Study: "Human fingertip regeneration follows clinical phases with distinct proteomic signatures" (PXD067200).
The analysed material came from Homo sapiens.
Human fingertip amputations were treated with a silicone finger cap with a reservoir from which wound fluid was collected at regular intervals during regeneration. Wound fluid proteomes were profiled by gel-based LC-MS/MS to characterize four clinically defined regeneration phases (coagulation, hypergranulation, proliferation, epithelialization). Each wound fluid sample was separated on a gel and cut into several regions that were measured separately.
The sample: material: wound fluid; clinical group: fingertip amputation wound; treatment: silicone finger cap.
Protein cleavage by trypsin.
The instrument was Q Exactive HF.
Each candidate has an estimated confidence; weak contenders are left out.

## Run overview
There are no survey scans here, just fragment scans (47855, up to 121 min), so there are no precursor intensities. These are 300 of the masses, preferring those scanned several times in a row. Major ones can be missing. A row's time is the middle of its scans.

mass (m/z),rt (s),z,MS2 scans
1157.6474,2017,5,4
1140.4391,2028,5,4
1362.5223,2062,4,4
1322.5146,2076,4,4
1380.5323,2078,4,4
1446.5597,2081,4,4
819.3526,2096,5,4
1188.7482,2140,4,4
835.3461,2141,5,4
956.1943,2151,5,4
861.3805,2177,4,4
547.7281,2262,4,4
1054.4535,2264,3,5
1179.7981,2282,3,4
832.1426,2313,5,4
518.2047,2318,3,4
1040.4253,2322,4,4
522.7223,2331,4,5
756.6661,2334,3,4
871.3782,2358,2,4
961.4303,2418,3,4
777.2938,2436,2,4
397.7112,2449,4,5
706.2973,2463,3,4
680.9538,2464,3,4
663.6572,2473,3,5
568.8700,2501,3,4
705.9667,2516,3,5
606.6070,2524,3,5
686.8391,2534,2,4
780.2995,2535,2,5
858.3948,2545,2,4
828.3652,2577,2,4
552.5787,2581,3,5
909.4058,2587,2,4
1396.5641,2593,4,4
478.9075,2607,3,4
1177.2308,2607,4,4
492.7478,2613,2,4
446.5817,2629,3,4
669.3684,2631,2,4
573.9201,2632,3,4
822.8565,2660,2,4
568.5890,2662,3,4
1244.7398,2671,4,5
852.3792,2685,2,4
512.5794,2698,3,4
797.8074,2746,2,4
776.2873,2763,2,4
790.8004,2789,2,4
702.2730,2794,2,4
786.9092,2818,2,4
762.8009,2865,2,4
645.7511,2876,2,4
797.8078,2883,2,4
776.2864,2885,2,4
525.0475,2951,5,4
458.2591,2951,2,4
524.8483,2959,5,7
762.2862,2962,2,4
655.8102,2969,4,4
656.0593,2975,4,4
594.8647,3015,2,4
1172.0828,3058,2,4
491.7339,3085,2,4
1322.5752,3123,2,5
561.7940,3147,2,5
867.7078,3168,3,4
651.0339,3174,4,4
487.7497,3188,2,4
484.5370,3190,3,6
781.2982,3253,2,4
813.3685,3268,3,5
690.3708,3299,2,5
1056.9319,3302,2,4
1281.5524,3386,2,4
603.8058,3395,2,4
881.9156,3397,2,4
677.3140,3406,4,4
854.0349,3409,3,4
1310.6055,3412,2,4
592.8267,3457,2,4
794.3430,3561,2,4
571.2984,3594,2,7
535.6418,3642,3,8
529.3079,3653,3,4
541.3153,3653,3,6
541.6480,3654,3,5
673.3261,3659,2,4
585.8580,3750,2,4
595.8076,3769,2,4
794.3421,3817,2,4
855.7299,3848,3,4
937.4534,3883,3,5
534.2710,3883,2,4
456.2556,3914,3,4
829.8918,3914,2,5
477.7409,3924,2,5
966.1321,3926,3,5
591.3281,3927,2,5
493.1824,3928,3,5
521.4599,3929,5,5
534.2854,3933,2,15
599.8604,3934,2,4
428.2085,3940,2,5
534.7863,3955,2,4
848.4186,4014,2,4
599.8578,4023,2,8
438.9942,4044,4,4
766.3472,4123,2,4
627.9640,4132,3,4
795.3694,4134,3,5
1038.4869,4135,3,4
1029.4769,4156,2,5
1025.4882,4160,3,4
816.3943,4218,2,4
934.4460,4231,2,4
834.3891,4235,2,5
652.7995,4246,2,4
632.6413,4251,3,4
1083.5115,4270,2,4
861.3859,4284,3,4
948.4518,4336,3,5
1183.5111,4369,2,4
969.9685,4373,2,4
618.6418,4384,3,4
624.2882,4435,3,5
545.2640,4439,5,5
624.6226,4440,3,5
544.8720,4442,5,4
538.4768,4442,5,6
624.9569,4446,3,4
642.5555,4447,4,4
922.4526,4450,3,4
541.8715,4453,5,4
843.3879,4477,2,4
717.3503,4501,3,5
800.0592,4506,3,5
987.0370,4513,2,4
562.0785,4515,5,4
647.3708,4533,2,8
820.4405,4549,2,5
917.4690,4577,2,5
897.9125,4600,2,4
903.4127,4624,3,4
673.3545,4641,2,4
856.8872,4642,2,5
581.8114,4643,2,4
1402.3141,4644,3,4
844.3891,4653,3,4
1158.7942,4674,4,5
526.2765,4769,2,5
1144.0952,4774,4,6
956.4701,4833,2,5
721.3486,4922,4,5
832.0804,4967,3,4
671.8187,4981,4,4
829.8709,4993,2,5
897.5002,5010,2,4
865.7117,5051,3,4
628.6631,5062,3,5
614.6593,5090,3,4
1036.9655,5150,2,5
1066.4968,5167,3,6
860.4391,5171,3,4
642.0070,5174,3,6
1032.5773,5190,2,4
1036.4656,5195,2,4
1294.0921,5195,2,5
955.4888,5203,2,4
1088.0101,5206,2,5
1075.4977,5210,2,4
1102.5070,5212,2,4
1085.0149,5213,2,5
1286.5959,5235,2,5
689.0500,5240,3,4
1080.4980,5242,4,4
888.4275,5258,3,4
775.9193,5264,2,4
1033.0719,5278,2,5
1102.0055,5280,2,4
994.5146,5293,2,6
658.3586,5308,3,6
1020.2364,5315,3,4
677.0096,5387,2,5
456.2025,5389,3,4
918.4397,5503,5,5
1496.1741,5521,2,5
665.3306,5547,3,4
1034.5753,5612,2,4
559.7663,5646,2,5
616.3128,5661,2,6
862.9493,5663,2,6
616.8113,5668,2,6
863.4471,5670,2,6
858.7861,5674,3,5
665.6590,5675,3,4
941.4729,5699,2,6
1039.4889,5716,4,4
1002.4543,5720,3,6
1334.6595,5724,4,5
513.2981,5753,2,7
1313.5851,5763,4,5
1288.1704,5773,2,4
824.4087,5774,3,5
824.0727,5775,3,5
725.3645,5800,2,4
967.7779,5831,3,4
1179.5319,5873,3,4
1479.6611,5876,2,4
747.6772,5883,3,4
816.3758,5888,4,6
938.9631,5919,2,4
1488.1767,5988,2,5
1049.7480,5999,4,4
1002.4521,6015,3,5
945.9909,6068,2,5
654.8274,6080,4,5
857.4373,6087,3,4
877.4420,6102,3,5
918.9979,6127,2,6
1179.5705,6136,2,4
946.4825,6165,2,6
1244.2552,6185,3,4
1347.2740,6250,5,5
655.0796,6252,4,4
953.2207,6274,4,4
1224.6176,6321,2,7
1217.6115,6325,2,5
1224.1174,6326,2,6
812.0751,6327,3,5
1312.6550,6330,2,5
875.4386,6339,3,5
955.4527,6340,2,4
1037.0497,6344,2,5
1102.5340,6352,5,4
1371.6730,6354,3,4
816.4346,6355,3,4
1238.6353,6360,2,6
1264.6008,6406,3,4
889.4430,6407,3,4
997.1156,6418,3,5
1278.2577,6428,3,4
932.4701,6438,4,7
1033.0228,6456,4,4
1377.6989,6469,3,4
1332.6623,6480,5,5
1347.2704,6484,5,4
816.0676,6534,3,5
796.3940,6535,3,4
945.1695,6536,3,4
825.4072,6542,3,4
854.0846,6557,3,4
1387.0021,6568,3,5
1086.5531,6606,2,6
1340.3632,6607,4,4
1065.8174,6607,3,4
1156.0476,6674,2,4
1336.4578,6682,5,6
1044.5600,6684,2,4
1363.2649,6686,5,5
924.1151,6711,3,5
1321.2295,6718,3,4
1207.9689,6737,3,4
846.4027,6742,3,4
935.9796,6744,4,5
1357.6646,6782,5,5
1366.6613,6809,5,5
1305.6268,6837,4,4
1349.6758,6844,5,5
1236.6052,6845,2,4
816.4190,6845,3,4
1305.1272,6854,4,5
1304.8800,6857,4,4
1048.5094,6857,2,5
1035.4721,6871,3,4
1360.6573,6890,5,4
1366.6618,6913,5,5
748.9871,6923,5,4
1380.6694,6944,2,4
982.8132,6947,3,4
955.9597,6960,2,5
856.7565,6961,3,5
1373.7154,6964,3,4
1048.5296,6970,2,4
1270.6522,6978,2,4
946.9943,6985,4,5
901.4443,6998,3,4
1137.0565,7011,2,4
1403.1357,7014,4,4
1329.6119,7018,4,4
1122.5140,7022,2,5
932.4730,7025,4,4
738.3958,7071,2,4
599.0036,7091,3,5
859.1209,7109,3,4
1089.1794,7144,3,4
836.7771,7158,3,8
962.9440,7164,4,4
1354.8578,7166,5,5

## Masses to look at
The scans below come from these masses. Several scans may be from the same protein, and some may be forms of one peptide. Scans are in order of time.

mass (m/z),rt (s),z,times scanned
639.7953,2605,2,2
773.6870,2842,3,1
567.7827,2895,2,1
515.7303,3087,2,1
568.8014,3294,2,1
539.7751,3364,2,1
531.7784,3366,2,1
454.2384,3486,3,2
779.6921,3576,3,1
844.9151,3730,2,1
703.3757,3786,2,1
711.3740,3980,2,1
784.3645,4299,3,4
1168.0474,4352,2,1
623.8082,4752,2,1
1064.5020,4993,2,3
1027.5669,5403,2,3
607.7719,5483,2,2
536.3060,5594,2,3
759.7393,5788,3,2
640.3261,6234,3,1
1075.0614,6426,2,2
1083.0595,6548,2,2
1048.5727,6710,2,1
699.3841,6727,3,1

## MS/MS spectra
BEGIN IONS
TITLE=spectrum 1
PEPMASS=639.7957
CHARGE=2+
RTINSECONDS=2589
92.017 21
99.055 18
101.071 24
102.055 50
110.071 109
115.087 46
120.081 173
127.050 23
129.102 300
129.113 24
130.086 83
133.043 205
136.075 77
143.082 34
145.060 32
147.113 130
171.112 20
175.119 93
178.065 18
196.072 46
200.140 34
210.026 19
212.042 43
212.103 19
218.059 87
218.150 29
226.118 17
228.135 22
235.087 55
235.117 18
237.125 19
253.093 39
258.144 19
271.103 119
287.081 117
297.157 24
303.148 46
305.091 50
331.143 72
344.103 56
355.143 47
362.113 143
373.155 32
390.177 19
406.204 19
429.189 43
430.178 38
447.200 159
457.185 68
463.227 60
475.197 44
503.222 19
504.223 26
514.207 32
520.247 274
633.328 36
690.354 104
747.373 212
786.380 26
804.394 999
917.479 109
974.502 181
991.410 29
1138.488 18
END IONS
ID: GSC(cam)GIGGGIGGGSSR
Reliability: 99%
From: Keratin, type I cytoskeletal 14 (KRT14, P02533) (or a close relative)
Peaks accounted for: b2-18 at 127.050; imm R at 129.113; imm C(cam) at 133.043; b2 at 145.060; int(GI) at 171.112; y1 at 175.119; int(C(cam)G) at 218.059; int(GIG) at 228.135; b3-18 at 287.081; b3 at 305.091; int(C(cam)GI) at 331.143; b4-18 at 344.103; b4 at 362.113; y4 at 406.204; a5 at 447.200; b5-18 at 457.185; y5 at 463.227; b5 at 475.197; y6-17 at 503.222; b6-18 at 514.207; y6 at 520.247; y7 at 633.328; y8 at 690.354; y9 at 747.373; y10-18 at 786.380; y10 at 804.394; y11 at 917.479; y12 at 974.502

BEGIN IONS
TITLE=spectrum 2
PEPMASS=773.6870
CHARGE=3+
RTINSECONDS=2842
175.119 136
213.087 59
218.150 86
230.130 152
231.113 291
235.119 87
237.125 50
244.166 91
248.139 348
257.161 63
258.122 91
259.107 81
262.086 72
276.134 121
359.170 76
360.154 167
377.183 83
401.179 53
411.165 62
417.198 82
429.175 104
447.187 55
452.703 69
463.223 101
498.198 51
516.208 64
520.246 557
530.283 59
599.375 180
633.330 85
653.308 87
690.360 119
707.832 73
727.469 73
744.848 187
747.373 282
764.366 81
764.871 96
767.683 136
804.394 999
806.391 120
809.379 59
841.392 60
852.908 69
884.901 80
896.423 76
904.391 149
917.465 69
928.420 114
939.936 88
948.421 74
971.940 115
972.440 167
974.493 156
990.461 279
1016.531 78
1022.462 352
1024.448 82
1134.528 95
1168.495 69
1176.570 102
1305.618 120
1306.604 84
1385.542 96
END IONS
Against scan 1, the neutral mass is about 1040.46 Da heavier. The peaks in common include scan 1's y1, y5, y6, y7, y9, y10 and y12.
ID: QFTSSSSMK(cam)GSC(cam)GIGGGIGGGSSR
Reliability: 60%
Other possibilities: QFTSSSSM(cam)KGSC(cam)GIGGGIGGGSSR (prob. 15%)
From: Keratin, type I cytoskeletal 14 (KRT14, P02533) (or a close relative), if the peptide is right
Peaks accounted for under the best match: y1 at 175.119; a2 at 248.139; b2-18 at 258.122; b2-17 at 259.107; b2 at 276.134; b3-18 at 359.170; b3-17 at 360.154; b3 at 377.183; b4-17 at 447.187; y5 at 463.223; y6 at 520.246; y7 at 633.330; y9 at 747.373; parent-18^3 at 767.683; y10 at 804.394; y18^2 at 841.392; y19^2 at 884.901; y20^2 at 928.420; b20-18^2 at 948.421; y21^2 at 971.940; y21^2 M+1 at 972.440; y12 at 974.493; y22^2 at 1022.462; b9-17 at 1024.448; y13 at 1134.528; b11-17 at 1168.495; b13-17 at 1385.542

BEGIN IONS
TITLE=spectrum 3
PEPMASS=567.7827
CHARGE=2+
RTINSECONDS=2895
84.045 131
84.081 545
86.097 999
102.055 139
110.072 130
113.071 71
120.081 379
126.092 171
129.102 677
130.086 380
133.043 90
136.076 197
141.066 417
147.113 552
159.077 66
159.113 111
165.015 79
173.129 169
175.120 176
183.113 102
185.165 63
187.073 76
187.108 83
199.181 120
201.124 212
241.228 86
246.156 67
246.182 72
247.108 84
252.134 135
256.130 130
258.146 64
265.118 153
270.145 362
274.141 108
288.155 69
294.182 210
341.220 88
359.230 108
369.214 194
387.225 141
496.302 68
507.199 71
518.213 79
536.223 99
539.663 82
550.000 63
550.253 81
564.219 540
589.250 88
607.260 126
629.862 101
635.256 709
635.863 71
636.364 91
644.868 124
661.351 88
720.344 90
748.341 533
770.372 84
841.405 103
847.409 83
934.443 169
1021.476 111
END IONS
ID: ISSVLAGGS(fo)C(cam)R
Reliability: 90%
From: Keratin, type I cytoskeletal 14 (KRT14, P02533) (or a close relative)
Peaks accounted for: imm L/I at 86.097; imm C(cam) at 133.043; a2 at 173.129; y1 at 175.120; b2-18 at 183.113; b2 at 201.124; int(SSV-18) at 256.130; b3-18 at 270.145; int(SSV) at 274.141; b3 at 288.155; int(VLAG) at 341.220; a4 at 359.230; b4-18 at 369.214; b4 at 387.225; y4 at 507.199; y5 at 564.219; y6 at 635.256; y7 at 748.341; y8 at 847.409; y9 at 934.443; y10 at 1021.476

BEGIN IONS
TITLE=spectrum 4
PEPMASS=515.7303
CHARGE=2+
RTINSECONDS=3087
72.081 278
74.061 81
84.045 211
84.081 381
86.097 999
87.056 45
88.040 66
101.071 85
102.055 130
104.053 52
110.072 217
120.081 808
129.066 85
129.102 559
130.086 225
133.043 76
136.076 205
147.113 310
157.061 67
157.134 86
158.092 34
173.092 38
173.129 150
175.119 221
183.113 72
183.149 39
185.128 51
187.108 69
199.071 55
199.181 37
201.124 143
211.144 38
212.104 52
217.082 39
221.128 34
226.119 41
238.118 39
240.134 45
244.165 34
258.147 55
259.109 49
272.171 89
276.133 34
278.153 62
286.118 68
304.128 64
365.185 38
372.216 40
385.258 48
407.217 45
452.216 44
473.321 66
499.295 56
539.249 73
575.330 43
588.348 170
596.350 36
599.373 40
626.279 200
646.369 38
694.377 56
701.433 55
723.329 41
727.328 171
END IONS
ID: (fo)-QFTSSSSMK
Reliability: 85%
From: Keratin, type I cytoskeletal 14 (KRT14, P02533) (or a close relative)
Peaks accounted for: imm T at 74.061; imm Q-17 at 84.045; imm K-17 at 84.081; imm Q at 101.071; imm M at 104.053; imm F at 120.081; a1 at 129.066; y1-18 at 129.102; y1-17 at 130.086; y1 at 147.113; b1 at 157.061; a2 at 276.133; y2 at 278.153; b2-18 at 286.118; b2 at 304.128; y3 at 365.185; y4 at 452.216; y5 at 539.249; y6 at 626.279; y7 at 727.328

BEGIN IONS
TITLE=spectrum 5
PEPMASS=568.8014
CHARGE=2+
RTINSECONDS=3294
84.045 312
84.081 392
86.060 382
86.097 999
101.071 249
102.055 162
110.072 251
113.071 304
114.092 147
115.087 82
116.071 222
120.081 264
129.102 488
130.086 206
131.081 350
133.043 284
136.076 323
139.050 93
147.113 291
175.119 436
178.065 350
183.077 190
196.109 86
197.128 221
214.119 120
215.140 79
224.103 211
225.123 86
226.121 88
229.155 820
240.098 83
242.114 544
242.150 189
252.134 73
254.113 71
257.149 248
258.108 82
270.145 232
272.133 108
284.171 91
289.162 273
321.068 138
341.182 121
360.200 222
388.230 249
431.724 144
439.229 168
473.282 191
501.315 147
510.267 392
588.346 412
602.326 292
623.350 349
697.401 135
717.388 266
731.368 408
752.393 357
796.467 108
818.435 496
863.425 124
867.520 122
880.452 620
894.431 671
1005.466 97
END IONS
ID: LE(me)QEIATYR
Reliability: 90%
From: Keratin, type I cytoskeletal 14 (KRT14, P02533) (or a close relative)
Peaks accounted for: imm E-18 at 84.045; imm L/I at 86.097; imm Q at 101.071; imm E at 102.055; imm Y at 136.076; y1 at 175.119; a2 at 229.155; b2 at 257.149; y7-18^2 at 431.724; y3 at 439.229; y4 at 510.267; y5 at 623.350; y6 at 752.393; y7-17 at 863.425; y7 at 880.452

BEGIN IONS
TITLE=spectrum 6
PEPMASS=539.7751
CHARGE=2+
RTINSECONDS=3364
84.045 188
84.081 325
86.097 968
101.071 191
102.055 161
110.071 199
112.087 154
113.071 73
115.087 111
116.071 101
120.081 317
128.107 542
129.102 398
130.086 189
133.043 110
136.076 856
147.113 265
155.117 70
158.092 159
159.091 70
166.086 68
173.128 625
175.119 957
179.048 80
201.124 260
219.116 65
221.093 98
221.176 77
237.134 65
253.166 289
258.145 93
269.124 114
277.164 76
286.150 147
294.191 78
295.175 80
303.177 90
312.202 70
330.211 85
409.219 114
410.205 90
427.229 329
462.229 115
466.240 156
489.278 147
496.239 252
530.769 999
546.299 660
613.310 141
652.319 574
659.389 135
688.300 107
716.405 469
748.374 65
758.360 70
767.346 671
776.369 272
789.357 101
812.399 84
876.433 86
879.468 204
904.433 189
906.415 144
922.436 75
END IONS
ID: (ac)-IRDWYQR
Reliability: 90%
From: Keratin, type I cytoskeletal 14 (KRT14, P02533) (or a close relative)
Peaks accounted for: imm Q-17 at 84.045; imm L/I at 86.097; imm Q at 101.071; imm R-17 at 112.087; a1 at 128.107; imm Y at 136.076; y1-17 at 158.092; imm W at 159.091; y1 at 175.119; y2-17 at 286.150; b2-18 at 294.191; b2-17 at 295.175; y2 at 303.177; b2 at 312.202; b3-18 at 409.219; b3-17 at 410.205; b3 at 427.229; y6^2 at 462.229; y3 at 466.240; parent-18^2 at 530.769; b4 at 613.310; y4 at 652.319; a5 at 748.374; b5-18 at 758.360; y5 at 767.346; b5 at 776.369; a6 at 876.433; b6 at 904.433; y6-17 at 906.415

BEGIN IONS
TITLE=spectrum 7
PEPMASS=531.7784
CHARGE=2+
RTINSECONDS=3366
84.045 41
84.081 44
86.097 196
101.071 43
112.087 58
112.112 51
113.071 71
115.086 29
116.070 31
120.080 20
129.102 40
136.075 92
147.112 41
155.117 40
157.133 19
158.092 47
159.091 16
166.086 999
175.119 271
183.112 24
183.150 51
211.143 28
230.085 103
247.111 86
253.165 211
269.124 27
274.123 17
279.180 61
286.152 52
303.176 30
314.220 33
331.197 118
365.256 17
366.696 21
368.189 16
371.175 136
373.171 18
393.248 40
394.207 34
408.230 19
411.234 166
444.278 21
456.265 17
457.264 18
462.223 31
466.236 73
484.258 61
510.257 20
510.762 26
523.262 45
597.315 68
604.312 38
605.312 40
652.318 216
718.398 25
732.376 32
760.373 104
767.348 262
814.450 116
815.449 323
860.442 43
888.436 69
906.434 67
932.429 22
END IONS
Against scan 6, this peptide measures about 15.99 Da lighter. Recurring here: that scan's y1, y2, y3, y4, y5 and y6^2. Moved by the same mass: that scan's b3 to 411.234, b4 to 597.315, b5 to 760.373, b6 to 888.436.
ID: (+26)-IRDWYQR
Reliability: 85%
From: Keratin, type I cytoskeletal 14 (KRT14, P02533) (or a close relative)
Peaks accounted for: imm Q-17 at 84.045; imm L/I at 86.097; imm Q at 101.071; imm R-17 at 112.087; a1 at 112.112; imm Y at 136.075; y1-17 at 158.092; imm W at 159.091; y1 at 175.119; b2-17 at 279.180; y2-17 at 286.152; y2 at 303.176; b3-17 at 394.207; b3 at 411.234; y6^2 at 462.223; y3 at 466.236; parent-17^2 at 523.262; b4 at 597.315; y4 at 652.318; a5 at 732.376; b5 at 760.373; y5 at 767.348; a6 at 860.442; b6 at 888.436; y6-17 at 906.434

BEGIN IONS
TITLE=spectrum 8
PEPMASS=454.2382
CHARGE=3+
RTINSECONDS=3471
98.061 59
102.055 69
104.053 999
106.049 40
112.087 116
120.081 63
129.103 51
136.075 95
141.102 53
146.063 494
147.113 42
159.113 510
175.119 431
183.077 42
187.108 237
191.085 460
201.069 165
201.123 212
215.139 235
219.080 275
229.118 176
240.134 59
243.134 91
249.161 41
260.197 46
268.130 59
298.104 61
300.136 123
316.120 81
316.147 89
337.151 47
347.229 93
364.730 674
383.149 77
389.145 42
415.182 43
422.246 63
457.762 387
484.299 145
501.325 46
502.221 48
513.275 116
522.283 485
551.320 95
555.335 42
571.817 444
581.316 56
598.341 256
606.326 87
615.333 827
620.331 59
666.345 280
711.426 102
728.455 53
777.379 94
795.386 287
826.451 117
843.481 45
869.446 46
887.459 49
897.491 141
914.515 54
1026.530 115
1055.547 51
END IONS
ID: MSVEADINGLRR
Reliability: 99%
From: Keratin, type I cytoskeletal 14 (KRT14, P02533) (or a close relative)
Peaks accounted for: imm E at 102.055; imm M at 104.053; imm R-17 at 112.087; int(SV-28) at 159.113; y1 at 175.119; int(SV) at 187.108; a2 at 191.085; b2-18 at 201.069; int(VE-28) at 201.123; b2 at 219.080; int(VE) at 229.118; b3-18 at 300.136; y6^2 at 364.730; y7^2 at 422.246; y8^2 at 457.762; y4-17 at 484.299; y4 at 501.325; y9-18^2 at 513.275; y9^2 at 522.283; y10^2 at 571.817; y5-17 at 598.341; y11-18^2 at 606.326; y11^2 at 615.333; y6-17 at 711.426; y6 at 728.455; y7-17 at 826.451; y7 at 843.481; y8-17 at 897.491; y8 at 914.515; y9-17 at 1026.530
Another precursor seems to contribute: IEDGFSLK, 2+, precursor 454.74. Ions: y1 at 147.113; b2 at 243.134; y2 at 260.197; y3 at 347.229; b4 at 415.182; y5 at 551.320; y6 at 666.345; y7 at 795.386

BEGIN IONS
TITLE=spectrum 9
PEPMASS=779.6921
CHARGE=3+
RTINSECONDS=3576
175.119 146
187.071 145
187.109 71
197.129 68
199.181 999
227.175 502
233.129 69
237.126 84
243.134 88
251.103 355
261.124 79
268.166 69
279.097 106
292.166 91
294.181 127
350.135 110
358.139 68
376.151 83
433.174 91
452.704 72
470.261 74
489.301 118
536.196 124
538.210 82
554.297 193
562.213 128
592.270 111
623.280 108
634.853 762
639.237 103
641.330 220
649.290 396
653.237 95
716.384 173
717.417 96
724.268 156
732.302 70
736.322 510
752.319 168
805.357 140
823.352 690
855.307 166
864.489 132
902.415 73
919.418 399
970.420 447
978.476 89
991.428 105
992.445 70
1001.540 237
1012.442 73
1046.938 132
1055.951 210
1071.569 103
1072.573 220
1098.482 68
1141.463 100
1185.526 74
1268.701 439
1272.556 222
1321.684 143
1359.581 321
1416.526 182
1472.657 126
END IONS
ID: LLEGEDAHLSSSQFSSGSQSS(fo)R
Reliability: 30%
Other possibilities: LLEGEDAHLSSSQFSSGSQS(fo)SR (prob. 30%); LLEGEDAHLSSSQFSSGS(fo)QSSR (prob. 30%)
From: Keratin, type I cytoskeletal 14 (KRT14, P02533) (or a close relative)
Peaks accounted for under the best match: y1 at 175.119; int(EG) at 187.071; a2 at 199.181; b2 at 227.175; int(LE) at 243.134; y5 at 592.270; y6 at 649.290; y7 at 736.322; y15^2 at 805.357; y8 at 823.352; y9 at 970.420; b9 at 978.476; y19^2 at 991.428; y20-18^2 at 1046.938; y20^2 at 1055.951; y10 at 1098.482; y11 at 1185.526; y12 at 1272.556; y13 at 1359.581; y14 at 1472.657

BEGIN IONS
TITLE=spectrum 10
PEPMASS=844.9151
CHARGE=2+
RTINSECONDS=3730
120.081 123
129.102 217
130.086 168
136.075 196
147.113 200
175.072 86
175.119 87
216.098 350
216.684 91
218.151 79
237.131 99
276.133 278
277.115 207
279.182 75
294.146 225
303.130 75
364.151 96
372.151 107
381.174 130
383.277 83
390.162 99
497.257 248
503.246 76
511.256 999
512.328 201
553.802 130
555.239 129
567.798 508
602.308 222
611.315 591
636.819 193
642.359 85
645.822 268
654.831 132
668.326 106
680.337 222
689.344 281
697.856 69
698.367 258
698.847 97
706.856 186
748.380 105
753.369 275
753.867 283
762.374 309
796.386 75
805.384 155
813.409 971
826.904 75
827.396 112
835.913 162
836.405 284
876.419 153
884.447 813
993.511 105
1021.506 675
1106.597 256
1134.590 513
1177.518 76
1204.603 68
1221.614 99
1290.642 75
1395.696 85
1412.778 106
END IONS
ID: RLLEGEDAHLSSSQF
Reliability: 99%
From: Keratin, type I cytoskeletal 14 (KRT14, P02533) (or a close relative)
Peaks accounted for: imm F at 120.081; int(SS) at 175.072; int(SQ) at 216.098; y2-18 at 276.133; y2-17 at 277.115; y2 at 294.146; int(SSQ) at 303.130; y3-17 at 364.151; y3 at 381.174; b3 at 383.277; int(SSSQ) at 390.162; b9^2 at 511.256; y5 at 555.239; b10^2 at 567.798; b11-18^2 at 602.308; b11^2 at 611.315; b12-18^2 at 645.822; b12^2 at 654.831; y6 at 668.326; b13-18^2 at 689.344; b14-18^2 at 753.369; b14-17^2 at 753.867; b14^2 at 762.374; b7-17 at 796.386; y7 at 805.384; b7 at 813.409; parent-18^2 at 835.913; parent-17^2 at 836.405; y8 at 876.419; b8 at 884.447; a9 at 993.511; b9 at 1021.506; a10 at 1106.597; b10 at 1134.590; y11 at 1177.518; b11-17 at 1204.603; b11 at 1221.614; b12-18 at 1290.642; b13 at 1395.696

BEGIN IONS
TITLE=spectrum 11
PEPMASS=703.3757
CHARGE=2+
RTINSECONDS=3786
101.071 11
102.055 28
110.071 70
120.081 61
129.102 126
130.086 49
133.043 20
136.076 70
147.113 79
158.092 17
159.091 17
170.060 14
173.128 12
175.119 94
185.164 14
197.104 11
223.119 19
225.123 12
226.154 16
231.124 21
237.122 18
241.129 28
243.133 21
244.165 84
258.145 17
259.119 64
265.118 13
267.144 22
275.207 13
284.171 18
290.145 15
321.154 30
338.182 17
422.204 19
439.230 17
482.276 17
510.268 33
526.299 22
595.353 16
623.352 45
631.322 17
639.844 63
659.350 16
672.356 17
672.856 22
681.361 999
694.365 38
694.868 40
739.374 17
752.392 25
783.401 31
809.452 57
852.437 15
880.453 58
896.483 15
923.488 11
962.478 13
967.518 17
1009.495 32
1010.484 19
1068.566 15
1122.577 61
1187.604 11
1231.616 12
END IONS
Compared with scan 5, the neutral mass is about 269.15 Da heavier. Shared peaks include scan 5's y1, y3, y4, y5, y6 and y7. Moved by the same mass: that scan's b2 to 526.299 (b4 here).
ID: (+26)-TRLEQEIATYR
Reliability: 85%
From: Keratin, type I cytoskeletal 14 (KRT14, P02533) (or a close relative)
Peaks accounted for: imm Q at 101.071; imm E at 102.055; imm Y at 136.076; y1-17 at 158.092; y1 at 175.119; b2-17 at 267.144; b2 at 284.171; y2-17 at 321.154; y2 at 338.182; y3-17 at 422.204; y3 at 439.230; y4 at 510.268; b4 at 526.299; y5 at 623.352; y10^2 at 639.844; parent-18^2 at 694.365; parent-17^2 at 694.868; y6 at 752.392; b6 at 783.401; y7 at 880.453; b7 at 896.483; b8 at 967.518; y8 at 1009.495; b9 at 1068.566; y9 at 1122.577

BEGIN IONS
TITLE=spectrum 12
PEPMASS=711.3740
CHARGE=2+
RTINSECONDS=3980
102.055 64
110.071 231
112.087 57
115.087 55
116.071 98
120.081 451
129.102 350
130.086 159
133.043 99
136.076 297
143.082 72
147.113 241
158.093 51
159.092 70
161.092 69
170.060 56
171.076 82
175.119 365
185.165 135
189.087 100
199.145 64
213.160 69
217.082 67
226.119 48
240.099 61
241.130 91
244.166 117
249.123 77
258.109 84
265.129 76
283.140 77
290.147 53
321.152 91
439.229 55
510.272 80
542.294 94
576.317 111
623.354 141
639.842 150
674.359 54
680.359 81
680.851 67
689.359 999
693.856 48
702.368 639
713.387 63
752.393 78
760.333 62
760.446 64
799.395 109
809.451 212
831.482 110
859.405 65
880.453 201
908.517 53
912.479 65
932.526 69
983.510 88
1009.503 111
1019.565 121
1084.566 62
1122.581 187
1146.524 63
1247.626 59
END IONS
Against scan 11, this peptide measures about 16.00 Da heavier. The peaks in common include scan 11's y3, y4, y5, y6, y7, y8, y9 and y10^2. Shifted by that mass: that scan's b4 to 542.294, b6 to 799.395, b7 to 912.479, b8 to 983.510, b9 to 1084.566.
ID: (ac)-TRLEQEIATYR
Reliability: 75%
From: Keratin, type I cytoskeletal 14 (KRT14, P02533) (or a close relative), if the peptide is right
Peaks accounted for: imm E at 102.055; imm R-17 at 112.087; a1 at 116.071; imm Y at 136.076; y1-17 at 158.093; y1 at 175.119; b2-17 at 283.140; y2-17 at 321.152; y3 at 439.229; y4 at 510.272; b4 at 542.294; y5 at 623.354; y10^2 at 639.842; parent-18^2 at 702.368; y6 at 752.393; b6 at 799.395; y7 at 880.453; b7 at 912.479; b8 at 983.510; y8 at 1009.503; b9 at 1084.566; y9 at 1122.581; b10 at 1247.626

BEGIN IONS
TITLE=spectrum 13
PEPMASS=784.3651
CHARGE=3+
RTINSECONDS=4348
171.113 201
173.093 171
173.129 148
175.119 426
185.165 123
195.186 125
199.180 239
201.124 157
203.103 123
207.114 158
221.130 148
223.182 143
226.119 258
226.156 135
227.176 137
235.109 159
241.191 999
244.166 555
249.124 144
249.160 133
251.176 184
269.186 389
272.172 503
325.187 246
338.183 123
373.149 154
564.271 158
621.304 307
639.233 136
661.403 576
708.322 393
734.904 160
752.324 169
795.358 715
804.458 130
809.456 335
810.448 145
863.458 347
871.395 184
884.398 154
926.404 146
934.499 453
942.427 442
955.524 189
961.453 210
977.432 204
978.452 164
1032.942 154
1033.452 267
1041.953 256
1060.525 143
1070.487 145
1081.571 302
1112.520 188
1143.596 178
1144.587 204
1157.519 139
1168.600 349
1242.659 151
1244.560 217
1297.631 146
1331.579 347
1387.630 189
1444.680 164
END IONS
ID: (ac)-LLEGEDAHLSSSQFSSGSQSSR
Reliability: 85%
From: Keratin, type I cytoskeletal 14 (KRT14, P02533) (or a close relative)
Peaks accounted for: y1 at 175.119; a2 at 241.191; b2-18 at 251.176; b2 at 269.186; int(HLS) at 338.183; y5 at 564.271; y7 at 708.322; y8 at 795.358; y17^2 at 884.398; y9 at 942.427; y19^2 at 977.432; y20-18^2 at 1032.942; y20-18^2 M+1 at 1033.452; y20^2 at 1041.953; y10 at 1070.487; y11 at 1157.519; y12 at 1244.560; y13 at 1331.579; y14 at 1444.680

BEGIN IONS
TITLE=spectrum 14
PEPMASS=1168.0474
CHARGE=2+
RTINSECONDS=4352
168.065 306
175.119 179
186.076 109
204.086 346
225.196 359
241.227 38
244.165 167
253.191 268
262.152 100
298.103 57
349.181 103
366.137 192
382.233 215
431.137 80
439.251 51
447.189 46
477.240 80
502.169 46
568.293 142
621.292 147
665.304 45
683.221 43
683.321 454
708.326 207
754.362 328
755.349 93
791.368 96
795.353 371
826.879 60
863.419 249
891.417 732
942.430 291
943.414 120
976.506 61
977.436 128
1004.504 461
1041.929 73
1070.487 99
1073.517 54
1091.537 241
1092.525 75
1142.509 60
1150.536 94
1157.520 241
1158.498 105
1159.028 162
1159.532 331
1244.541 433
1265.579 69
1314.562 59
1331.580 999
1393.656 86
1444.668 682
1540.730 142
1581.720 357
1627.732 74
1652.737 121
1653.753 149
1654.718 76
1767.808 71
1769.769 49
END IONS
Against scan 13, the neutral mass is about 15.99 Da lighter. The peaks in common include scan 13's y8, y9, y10, y11, y12, y13, y14 and y19^2. Shifted by that mass: scan 13's b2 to 253.191.
ID: (+26)-LLEGEDAHLSSSQFSSGSQSSR
Reliability: 90%
From: Keratin, type I cytoskeletal 14 (KRT14, P02533) (or a close relative)
Peaks accounted for: y1 at 175.119; a2 at 225.196; b2 at 253.191; y2 at 262.152; y3 at 349.181; b3 at 382.233; int(EGED) at 431.137; b4 at 439.251; y4 at 477.240; b5 at 568.293; y6 at 621.292; b6-18 at 665.304; b6 at 683.321; y7 at 708.326; b7 at 754.362; y15^2 at 791.368; y8 at 795.353; y16^2 at 826.879; a8 at 863.419; b8 at 891.417; y9 at 942.430; a9 at 976.506; y19^2 at 977.436; b9 at 1004.504; y10 at 1070.487; b10-18 at 1073.517; b10 at 1091.537; y11 at 1157.520; parent-18^2 at 1159.028; parent-17^2 at 1159.532; y12 at 1244.541; b12 at 1265.579; y13-17 at 1314.562; y13 at 1331.580; b13 at 1393.656; y14 at 1444.668; b14 at 1540.730; y15 at 1581.720; b15 at 1627.732; y16 at 1652.737; y16 M+1 at 1653.753; y17 at 1767.808

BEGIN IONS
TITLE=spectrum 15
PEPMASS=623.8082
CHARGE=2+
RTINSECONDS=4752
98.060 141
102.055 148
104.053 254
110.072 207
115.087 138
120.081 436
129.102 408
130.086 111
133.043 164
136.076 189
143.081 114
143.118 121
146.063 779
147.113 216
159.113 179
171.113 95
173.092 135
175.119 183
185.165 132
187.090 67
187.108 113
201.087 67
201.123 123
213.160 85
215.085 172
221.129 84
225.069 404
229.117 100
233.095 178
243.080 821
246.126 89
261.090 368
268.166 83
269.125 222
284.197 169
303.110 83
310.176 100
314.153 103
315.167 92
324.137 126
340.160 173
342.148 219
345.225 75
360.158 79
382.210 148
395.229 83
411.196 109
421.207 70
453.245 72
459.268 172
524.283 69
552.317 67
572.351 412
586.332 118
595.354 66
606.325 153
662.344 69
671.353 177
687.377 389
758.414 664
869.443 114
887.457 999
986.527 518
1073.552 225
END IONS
ID: (ac)-MSVEADINGLR
Reliability: 85%
From: Keratin, type I cytoskeletal 14 (KRT14, P02533) (or a close relative)
Peaks accounted for: imm E at 102.055; imm M at 104.053; int(GL-28) at 143.118; a1 at 146.063; int(SV-28) at 159.113; int(GL) at 171.113; int(EA-28) at 173.092; y1 at 175.119; int(SV) at 187.108; int(EA) at 201.087; int(VE-28) at 201.123; int(VE) at 229.117; a2 at 233.095; b2-18 at 243.080; b2 at 261.090; b3-18 at 342.148; y3 at 345.225; b3 at 360.158; y4 at 459.268; y5 at 572.351; y6 at 687.377; y7 at 758.414; y8-18 at 869.443; y8 at 887.457; y9 at 986.527; y10 at 1073.552

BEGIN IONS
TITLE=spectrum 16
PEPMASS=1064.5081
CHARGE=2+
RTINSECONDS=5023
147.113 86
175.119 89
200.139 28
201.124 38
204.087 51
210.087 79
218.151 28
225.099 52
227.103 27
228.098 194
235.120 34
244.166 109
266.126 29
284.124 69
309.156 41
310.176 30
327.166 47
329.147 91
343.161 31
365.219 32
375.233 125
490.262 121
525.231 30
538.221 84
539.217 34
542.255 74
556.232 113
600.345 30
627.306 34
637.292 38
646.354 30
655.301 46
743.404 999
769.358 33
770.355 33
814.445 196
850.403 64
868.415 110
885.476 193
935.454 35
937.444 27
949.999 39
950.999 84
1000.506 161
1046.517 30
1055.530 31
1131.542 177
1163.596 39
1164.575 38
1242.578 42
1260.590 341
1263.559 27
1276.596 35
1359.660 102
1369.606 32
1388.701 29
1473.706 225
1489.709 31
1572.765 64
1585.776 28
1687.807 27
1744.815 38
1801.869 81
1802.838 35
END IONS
ID: (ac)-GQVGGDVNVEMDAAPGVDLSR
Reliability: 40%
From: Keratin, type I cytoskeletal 14 (KRT14, P02533) (or a close relative), if the peptide is right
Peaks accounted for: y1 at 175.119; int(LS) at 201.124; b2-18 at 210.087; b2 at 228.098; b3-18 at 309.156; b3 at 327.166; int(DVN) at 329.147; int(NVE) at 343.161; y3 at 375.233; y4 at 490.262; b6-18 at 538.221; b6-17 at 539.217; b6 at 556.232; a7 at 627.306; b7-18 at 637.292; y6 at 646.354; b7 at 655.301; y7 at 743.404; b8 at 769.358; y8 at 814.445; b9-18 at 850.403; b9 at 868.415; y9 at 885.476; y10 at 1000.506; y11 at 1131.542; y12-18 at 1242.578; y12 at 1260.590; y13 at 1359.660; y14 at 1473.706; y15 at 1572.765; y16 at 1687.807; y17 at 1744.815

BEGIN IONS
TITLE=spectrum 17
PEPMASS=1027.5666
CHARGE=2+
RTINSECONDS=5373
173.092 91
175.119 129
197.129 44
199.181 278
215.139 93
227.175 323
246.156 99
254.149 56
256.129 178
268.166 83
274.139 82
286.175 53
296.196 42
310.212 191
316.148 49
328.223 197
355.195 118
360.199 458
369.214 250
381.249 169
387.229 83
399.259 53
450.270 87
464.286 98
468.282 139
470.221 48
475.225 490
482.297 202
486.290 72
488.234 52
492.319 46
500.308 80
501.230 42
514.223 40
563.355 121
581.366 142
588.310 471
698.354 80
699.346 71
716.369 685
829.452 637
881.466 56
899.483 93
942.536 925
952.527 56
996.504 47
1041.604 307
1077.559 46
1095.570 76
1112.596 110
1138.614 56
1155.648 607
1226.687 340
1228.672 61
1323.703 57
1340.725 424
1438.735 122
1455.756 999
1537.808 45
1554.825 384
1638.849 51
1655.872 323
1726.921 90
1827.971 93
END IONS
ID: ILTATVDNANVLLQIDNAR
Reliability: 99%
From: Keratin, type I cytoskeletal 14 (KRT14, P02533) (or a close relative)
Peaks accounted for: int(TA) at 173.092; y1 at 175.119; int(LT-18) at 197.129; a2 at 199.181; int(LT) at 215.139; b2 at 227.175; y2 at 246.156; int(TAT-18) at 256.129; int(LTA-18) at 268.166; int(TAT) at 274.139; int(LTA) at 286.175; b3-18 at 310.212; int(TVD) at 316.148; b3 at 328.223; y3 at 360.199; b4-18 at 381.249; b4 at 399.259; y4 at 475.225; b5-18 at 482.297; b5 at 500.308; b6-18 at 581.366; y5 at 588.310; y6-18 at 698.354; y6-17 at 699.346; y6 at 716.369; y7 at 829.452; b9-18 at 881.466; b9 at 899.483; y8 at 942.536; b10-17 at 996.504; y9 at 1041.604; b11-17 at 1095.570; b11 at 1112.596; y10-17 at 1138.614; y10 at 1155.648; y11 at 1226.687; y12-17 at 1323.703; y12 at 1340.725; y13-17 at 1438.735; y13 at 1455.756; y14-17 at 1537.808; y14 at 1554.825; y15-17 at 1638.849; y15 at 1655.872; y16 at 1726.921; y17 at 1827.971

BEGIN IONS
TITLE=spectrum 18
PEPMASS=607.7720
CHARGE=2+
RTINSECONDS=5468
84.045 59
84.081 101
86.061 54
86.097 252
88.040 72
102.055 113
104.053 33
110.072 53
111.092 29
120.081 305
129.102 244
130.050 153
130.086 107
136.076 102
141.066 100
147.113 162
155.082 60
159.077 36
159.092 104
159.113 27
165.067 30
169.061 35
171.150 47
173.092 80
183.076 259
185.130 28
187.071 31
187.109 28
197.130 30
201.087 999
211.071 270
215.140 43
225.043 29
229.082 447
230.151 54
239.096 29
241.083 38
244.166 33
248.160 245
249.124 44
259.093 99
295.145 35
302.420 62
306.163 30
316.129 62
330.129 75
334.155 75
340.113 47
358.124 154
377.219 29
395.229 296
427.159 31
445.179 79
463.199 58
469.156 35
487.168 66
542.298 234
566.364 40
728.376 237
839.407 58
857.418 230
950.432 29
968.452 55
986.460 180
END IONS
ID: (ac)-DAEEWFFTK
Reliability: 80%
From: Keratin, type I cytoskeletal 14 (KRT14, P02533) (or a close relative), if the peptide is right
Peaks accounted for: imm E-18 at 84.045; imm K-17 at 84.081; imm D at 88.040; imm E at 102.055; imm F at 120.081; y1-18 at 129.102; a1 at 130.050; y1-17 at 130.086; y1 at 147.113; imm W at 159.092; a2 at 201.087; b2-18 at 211.071; b2 at 229.082; y2-18 at 230.151; int(EE-18) at 241.083; y2 at 248.160; int(FT) at 249.124; int(EE) at 259.093; int(FF) at 295.145; int(EW) at 316.129; a3 at 330.129; int(WF) at 334.155; b3-18 at 340.113; b3 at 358.124; y3-18 at 377.219; y3 at 395.229; int(EWF) at 463.199; b4-18 at 469.156; b4 at 487.168; y4 at 542.298; y5 at 728.376; y6-18 at 839.407; y6 at 857.418; y7-18 at 968.452; y7 at 986.460

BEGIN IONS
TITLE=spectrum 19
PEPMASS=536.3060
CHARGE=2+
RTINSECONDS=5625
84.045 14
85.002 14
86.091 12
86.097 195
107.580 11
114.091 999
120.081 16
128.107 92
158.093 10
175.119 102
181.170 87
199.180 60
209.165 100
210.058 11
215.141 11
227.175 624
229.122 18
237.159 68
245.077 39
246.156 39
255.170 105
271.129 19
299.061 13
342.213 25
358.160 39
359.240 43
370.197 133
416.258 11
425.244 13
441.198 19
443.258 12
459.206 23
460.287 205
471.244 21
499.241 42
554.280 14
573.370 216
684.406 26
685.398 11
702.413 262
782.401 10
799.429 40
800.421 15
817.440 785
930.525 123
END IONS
ID: (ac)-VLDELTLAR
Reliability: 85%
From: Keratin, type I cytoskeletal 14 (KRT14, P02533) (or a close relative)
Peaks accounted for: imm E-18 at 84.045; imm L/I at 86.097; a1 at 114.091; y1-17 at 158.093; y1 at 175.119; a2 at 227.175; b2-18 at 237.159; int(DE) at 245.077; y2 at 246.156; b2 at 255.170; y3-17 at 342.213; int(LDE) at 358.160; y3 at 359.240; b3 at 370.197; y4-17 at 443.258; int(DELT) at 459.206; y4 at 460.287; a4 at 471.244; b4 at 499.241; y5 at 573.370; y6-18 at 684.406; y6 at 702.413; y7-18 at 799.429; y7-17 at 800.421; y7 at 817.440; y8 at 930.525

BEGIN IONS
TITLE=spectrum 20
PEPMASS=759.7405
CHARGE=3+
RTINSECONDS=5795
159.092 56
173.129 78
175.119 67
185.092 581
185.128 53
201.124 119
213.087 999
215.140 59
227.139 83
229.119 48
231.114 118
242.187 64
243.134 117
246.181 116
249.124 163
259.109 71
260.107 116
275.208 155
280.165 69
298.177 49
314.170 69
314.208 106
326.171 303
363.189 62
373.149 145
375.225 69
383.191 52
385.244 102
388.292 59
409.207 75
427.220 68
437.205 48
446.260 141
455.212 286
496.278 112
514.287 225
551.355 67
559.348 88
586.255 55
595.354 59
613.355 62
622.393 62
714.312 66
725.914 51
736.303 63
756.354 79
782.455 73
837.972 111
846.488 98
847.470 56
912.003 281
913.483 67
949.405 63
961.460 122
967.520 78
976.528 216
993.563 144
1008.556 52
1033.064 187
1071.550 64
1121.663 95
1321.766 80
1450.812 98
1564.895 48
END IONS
ID: (+26)-ADLEMQIESLKEELAYLKK
Reliability: 85%
From: Keratin, type I cytoskeletal 14 (KRT14, P02533) (or a close relative)
Peaks accounted for: int(SL-28) at 173.129; a2 at 185.092; int(LA) at 185.128; int(SL) at 201.124; b2 at 213.087; int(LE-28) at 215.140; int(DL) at 229.119; int(LK) at 242.187; int(LE) at 243.134; int(MQ) at 260.107; y2 at 275.208; a3 at 298.177; int(ELA) at 314.170; b3 at 326.171; y3 at 388.292; a4 at 427.220; b4-18 at 437.205; b4 at 455.212; y4 at 551.355; b5 at 586.255; y5 at 622.393; b6 at 714.312; y12^2 at 725.914; y13^2 at 782.455; y14-17^2 at 837.972; y14^2 at 846.488; y15^2 at 912.003; y16-18^2 at 967.520; y16^2 at 976.528; y8 at 993.563; y17^2 at 1033.064; y9 at 1121.663; y11 at 1321.766; y12 at 1450.812

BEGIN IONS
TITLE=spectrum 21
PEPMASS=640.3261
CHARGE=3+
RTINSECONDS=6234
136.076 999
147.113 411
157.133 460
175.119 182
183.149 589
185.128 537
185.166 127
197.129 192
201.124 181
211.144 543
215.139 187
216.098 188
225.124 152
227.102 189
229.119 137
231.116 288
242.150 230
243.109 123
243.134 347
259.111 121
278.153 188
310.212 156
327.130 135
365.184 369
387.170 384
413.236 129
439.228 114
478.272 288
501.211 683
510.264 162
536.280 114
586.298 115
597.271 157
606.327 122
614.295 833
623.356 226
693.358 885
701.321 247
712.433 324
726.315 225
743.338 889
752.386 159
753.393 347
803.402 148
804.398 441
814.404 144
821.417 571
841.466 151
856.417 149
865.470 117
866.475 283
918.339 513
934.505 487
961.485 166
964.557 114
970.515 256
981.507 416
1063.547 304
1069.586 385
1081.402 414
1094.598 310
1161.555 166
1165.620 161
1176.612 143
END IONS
ID: (+26)-TMQNLEIELQSQLSMK
Reliability: 80%
From: Keratin, type I cytoskeletal 14 (KRT14, P02533) (or a close relative), if the peptide is right
Peaks accounted for: y1 at 147.113; int(LS) at 201.124; int(LE-28) at 215.139; int(QS) at 216.098; int(LE-18) at 225.124; a2 at 231.116; int(LQ) at 242.150; int(QN) at 243.109; int(LE) at 243.134; b2 at 259.111; y2 at 278.153; y3 at 365.184; b3 at 387.170; y4 at 478.272; b4 at 501.211; a5 at 586.298; b5-17 at 597.271; y5 at 606.327; b5 at 614.295; y6 at 693.358; b6-17 at 726.315; b6 at 743.338; y7-18 at 803.402; y7-17 at 804.398; y7 at 821.417; b7 at 856.417; y8 at 934.505; y9 at 1063.547

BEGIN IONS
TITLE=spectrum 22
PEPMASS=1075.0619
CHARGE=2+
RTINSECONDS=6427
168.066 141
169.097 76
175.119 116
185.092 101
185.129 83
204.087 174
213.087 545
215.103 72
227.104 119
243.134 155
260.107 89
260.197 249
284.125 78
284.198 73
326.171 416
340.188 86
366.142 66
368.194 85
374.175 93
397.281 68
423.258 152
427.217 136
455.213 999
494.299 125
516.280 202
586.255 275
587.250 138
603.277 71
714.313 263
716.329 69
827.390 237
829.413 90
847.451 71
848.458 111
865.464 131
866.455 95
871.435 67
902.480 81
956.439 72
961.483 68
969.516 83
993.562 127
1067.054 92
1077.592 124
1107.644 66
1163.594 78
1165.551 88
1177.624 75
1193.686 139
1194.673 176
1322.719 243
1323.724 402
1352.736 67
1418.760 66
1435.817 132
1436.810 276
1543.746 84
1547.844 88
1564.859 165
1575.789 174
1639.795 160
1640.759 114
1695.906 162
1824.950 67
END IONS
Relative to scan 20, the neutral mass is about 128.09 Da lighter. Shared peaks include scan 20's b2, b3, b4, b5 and b6. Shifted by that mass: scan 20's y3 to 260.197 (y2 here), y4 to 423.258 (y3 here), y5 to 494.299 (y4 here), y8 to 865.464 (y7 here), y9 to 993.562 (y8 here).
ID: (+26)-ADLEMQIESLKEELAYLK
Reliability: 90%
From: Keratin, type I cytoskeletal 14 (KRT14, P02533) (or a close relative)
Peaks accounted for: a2 at 185.092; int(LA) at 185.129; b2 at 213.087; int(LE) at 243.134; int(MQ) at 260.107; y2 at 260.197; b3 at 326.171; int(LEM) at 374.175; y3 at 423.258; a4 at 427.217; b4 at 455.213; y4 at 494.299; b5 at 586.255; b6 at 714.313; b7 at 827.390; y7-18 at 847.451; y7 at 865.464; b8 at 956.439; y8 at 993.562; y10 at 1193.686; y11 at 1322.719; y12 at 1435.817

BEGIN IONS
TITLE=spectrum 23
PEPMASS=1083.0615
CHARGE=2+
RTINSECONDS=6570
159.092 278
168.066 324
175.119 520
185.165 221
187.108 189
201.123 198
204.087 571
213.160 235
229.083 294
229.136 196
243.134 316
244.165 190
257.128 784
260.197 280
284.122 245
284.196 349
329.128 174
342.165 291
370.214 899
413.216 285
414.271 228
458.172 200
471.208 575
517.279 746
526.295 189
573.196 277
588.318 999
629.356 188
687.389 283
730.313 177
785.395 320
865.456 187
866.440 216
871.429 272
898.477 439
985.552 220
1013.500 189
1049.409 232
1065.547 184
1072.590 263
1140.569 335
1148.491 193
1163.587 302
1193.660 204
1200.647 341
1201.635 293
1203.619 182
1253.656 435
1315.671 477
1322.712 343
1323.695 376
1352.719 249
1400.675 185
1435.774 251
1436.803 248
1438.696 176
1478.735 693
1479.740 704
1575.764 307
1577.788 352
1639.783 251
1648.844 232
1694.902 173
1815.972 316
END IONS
ID: (ac)-ADLEMQIESLKEELAYLK
Reliability: 40%
From: Keratin, type I cytoskeletal 14 (KRT14, P02533) (or a close relative), if the peptide is right
Peaks accounted for: b2 at 229.083; y2 at 260.197; b3 at 342.165; b4 at 471.208; b6 at 730.313; y7 at 865.456; y10 at 1193.660; y11 at 1322.712; y14 at 1694.902

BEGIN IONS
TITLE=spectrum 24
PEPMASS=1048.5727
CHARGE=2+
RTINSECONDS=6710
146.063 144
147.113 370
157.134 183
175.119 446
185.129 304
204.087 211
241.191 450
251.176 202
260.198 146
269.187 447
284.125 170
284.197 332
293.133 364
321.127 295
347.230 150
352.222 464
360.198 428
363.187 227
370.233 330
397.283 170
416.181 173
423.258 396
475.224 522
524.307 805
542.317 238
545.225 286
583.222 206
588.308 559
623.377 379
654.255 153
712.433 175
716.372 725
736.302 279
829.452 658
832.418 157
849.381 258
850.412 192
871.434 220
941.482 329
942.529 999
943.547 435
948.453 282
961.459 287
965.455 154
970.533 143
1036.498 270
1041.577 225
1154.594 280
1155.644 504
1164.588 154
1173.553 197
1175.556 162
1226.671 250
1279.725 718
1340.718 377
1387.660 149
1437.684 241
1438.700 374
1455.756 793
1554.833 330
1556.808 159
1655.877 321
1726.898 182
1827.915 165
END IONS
Against scan 17, the neutral mass is about 42.01 Da heavier. Recurring here: that scan's y8, y10, y11, y12, y13, y14, y15 and y16. Shifted by that mass: that scan's b2 to 269.187, b3 to 370.233, b5 to 542.317, b9 to 941.482, b11 to 1154.594.
ID: (ac)-ILTATVDNANVLLQIDNAR
Reliability: 80%
From: Keratin, type I cytoskeletal 14 (KRT14, P02533) (or a close relative), if the peptide is right
Peaks accounted for: y1 at 175.119; a2 at 241.191; b2-18 at 251.176; b2 at 269.187; b3-18 at 352.222; y3 at 360.198; b3 at 370.233; b4-18 at 423.258; y4 at 475.224; b5-18 at 524.307; b5 at 542.317; y5 at 588.308; b6-18 at 623.377; y6 at 716.372; y7 at 829.452; b9 at 941.482; y8 at 942.529; b11 at 1154.594; y10 at 1155.644; y11 at 1226.671; y12 at 1340.718; y13 at 1455.756; y14 at 1554.833; y15 at 1655.877; y16 at 1726.898

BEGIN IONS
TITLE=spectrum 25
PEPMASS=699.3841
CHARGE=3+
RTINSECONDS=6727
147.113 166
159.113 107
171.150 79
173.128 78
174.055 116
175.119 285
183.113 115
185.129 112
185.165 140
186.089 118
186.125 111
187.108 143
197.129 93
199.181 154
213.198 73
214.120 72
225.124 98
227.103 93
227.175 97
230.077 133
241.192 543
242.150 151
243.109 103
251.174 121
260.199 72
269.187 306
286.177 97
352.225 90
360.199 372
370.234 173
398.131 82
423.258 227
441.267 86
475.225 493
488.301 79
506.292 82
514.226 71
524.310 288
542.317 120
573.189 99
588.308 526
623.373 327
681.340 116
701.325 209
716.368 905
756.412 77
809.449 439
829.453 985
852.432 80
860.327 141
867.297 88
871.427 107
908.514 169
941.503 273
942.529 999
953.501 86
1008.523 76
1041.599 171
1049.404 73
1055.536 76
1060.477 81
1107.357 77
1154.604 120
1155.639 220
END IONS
Against scan 17, this peptide measures about 42.01 Da heavier. Shared peaks include scan 17's y3, y4, y5, y6, y7, y8, y9 and y10. Moved by the same mass: that scan's b2 to 269.187, b3 to 370.234, b4 to 441.267, b5 to 542.317, b9 to 941.503.
ID: (ac)-ILTATVDNANVLLQIDNAR
Reliability: 80%
From: Keratin, type I cytoskeletal 14 (KRT14, P02533) (or a close relative), if the peptide is right
Peaks accounted for: y1 at 175.119; int(NA) at 186.089; int(NV-28) at 186.125; int(LL-28) at 199.181; int(NV) at 214.120; int(LL) at 227.175; int(DN) at 230.077; a2 at 241.192; int(LQ) at 242.150; b2-18 at 251.174; b2 at 269.187; int(LTA) at 286.177; b3-18 at 352.225; y3 at 360.199; b3 at 370.234; b4-18 at 423.258; b4 at 441.267; y4 at 475.225; b5-18 at 524.310; b5 at 542.317; y5 at 588.308; b6-18 at 623.373; y6 at 716.368; b7 at 756.412; y7 at 829.453; b9 at 941.503; y8 at 942.529; y9 at 1041.599; b10 at 1055.536; b11 at 1154.604; y10 at 1155.639

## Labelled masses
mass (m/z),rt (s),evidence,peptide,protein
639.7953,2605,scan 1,GSC(cam)GIGGGIGGGSSR,KRT14 (or a close relative)
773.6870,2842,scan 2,QFTSSSSMK(cam)GSC(cam)GIGGGIGGGSSR (uncertain),"KRT14 (or a close relative), if the peptide is right"
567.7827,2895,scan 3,ISSVLAGGS(fo)C(cam)R,KRT14 (or a close relative)
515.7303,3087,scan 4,(fo)-QFTSSSSMK,KRT14 (or a close relative)
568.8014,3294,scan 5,LE(me)QEIATYR,KRT14 (or a close relative)
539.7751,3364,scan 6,(ac)-IRDWYQR,KRT14 (or a close relative)
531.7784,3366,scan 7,(+26)-IRDWYQR,KRT14 (or a close relative)
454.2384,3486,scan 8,MSVEADINGLRR,KRT14 (or a close relative)
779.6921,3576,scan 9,LLEGEDAHLSSSQFSSGSQSS(fo)R (site uncertain),KRT14 (or a close relative)
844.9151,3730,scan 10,RLLEGEDAHLSSSQF,KRT14 (or a close relative)
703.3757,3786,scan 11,(+26)-TRLEQEIATYR,KRT14 (or a close relative)
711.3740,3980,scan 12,(ac)-TRLEQEIATYR (uncertain),"KRT14 (or a close relative), if the peptide is right"
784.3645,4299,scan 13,(ac)-LLEGEDAHLSSSQFSSGSQSSR,KRT14 (or a close relative)
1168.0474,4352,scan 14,(+26)-LLEGEDAHLSSSQFSSGSQSSR,KRT14 (or a close relative)
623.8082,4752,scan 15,(ac)-MSVEADINGLR,KRT14 (or a close relative)
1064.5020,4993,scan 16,(ac)-GQVGGDVNVEMDAAPGVDLSR (only a guess),"KRT14 (or a close relative), if the peptide is right"
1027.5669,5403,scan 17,ILTATVDNANVLLQIDNAR,KRT14 (or a close relative)
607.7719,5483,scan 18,(ac)-DAEEWFFTK (uncertain),"KRT14 (or a close relative), if the peptide is right"
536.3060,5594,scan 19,(ac)-VLDELTLAR,KRT14 (or a close relative)
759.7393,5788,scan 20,(+26)-ADLEMQIESLKEELAYLKK,KRT14 (or a close relative)
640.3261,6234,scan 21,(+26)-TMQNLEIELQSQLSMK (uncertain),"KRT14 (or a close relative), if the peptide is right"
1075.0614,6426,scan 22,(+26)-ADLEMQIESLKEELAYLK,KRT14 (or a close relative)
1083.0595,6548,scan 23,(ac)-ADLEMQIESLKEELAYLK (only a guess),"KRT14 (or a close relative), if the peptide is right"
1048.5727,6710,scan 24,(ac)-ILTATVDNANVLLQIDNAR (uncertain),"KRT14 (or a close relative), if the peptide is right"
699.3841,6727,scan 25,(ac)-ILTATVDNANVLLQIDNAR (uncertain),"KRT14 (or a close relative), if the peptide is right"

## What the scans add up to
- Scans 1, 3, 4, 5, 6, 7, 8, 9, 10, 11, 13, 14, 15, 17, 19, 20 and 22: 14 peptides of Keratin, type I cytoskeletal 14 (KRT14, P02533). These scans cover residues 7-41, 147-153, 176-194, 212-251 and 406-439 of its 472 residues. 9 of the peptides could also come from a close relative. Scans 2, 12, 16, 18, 21, 23, 24 and 25 may belong here too.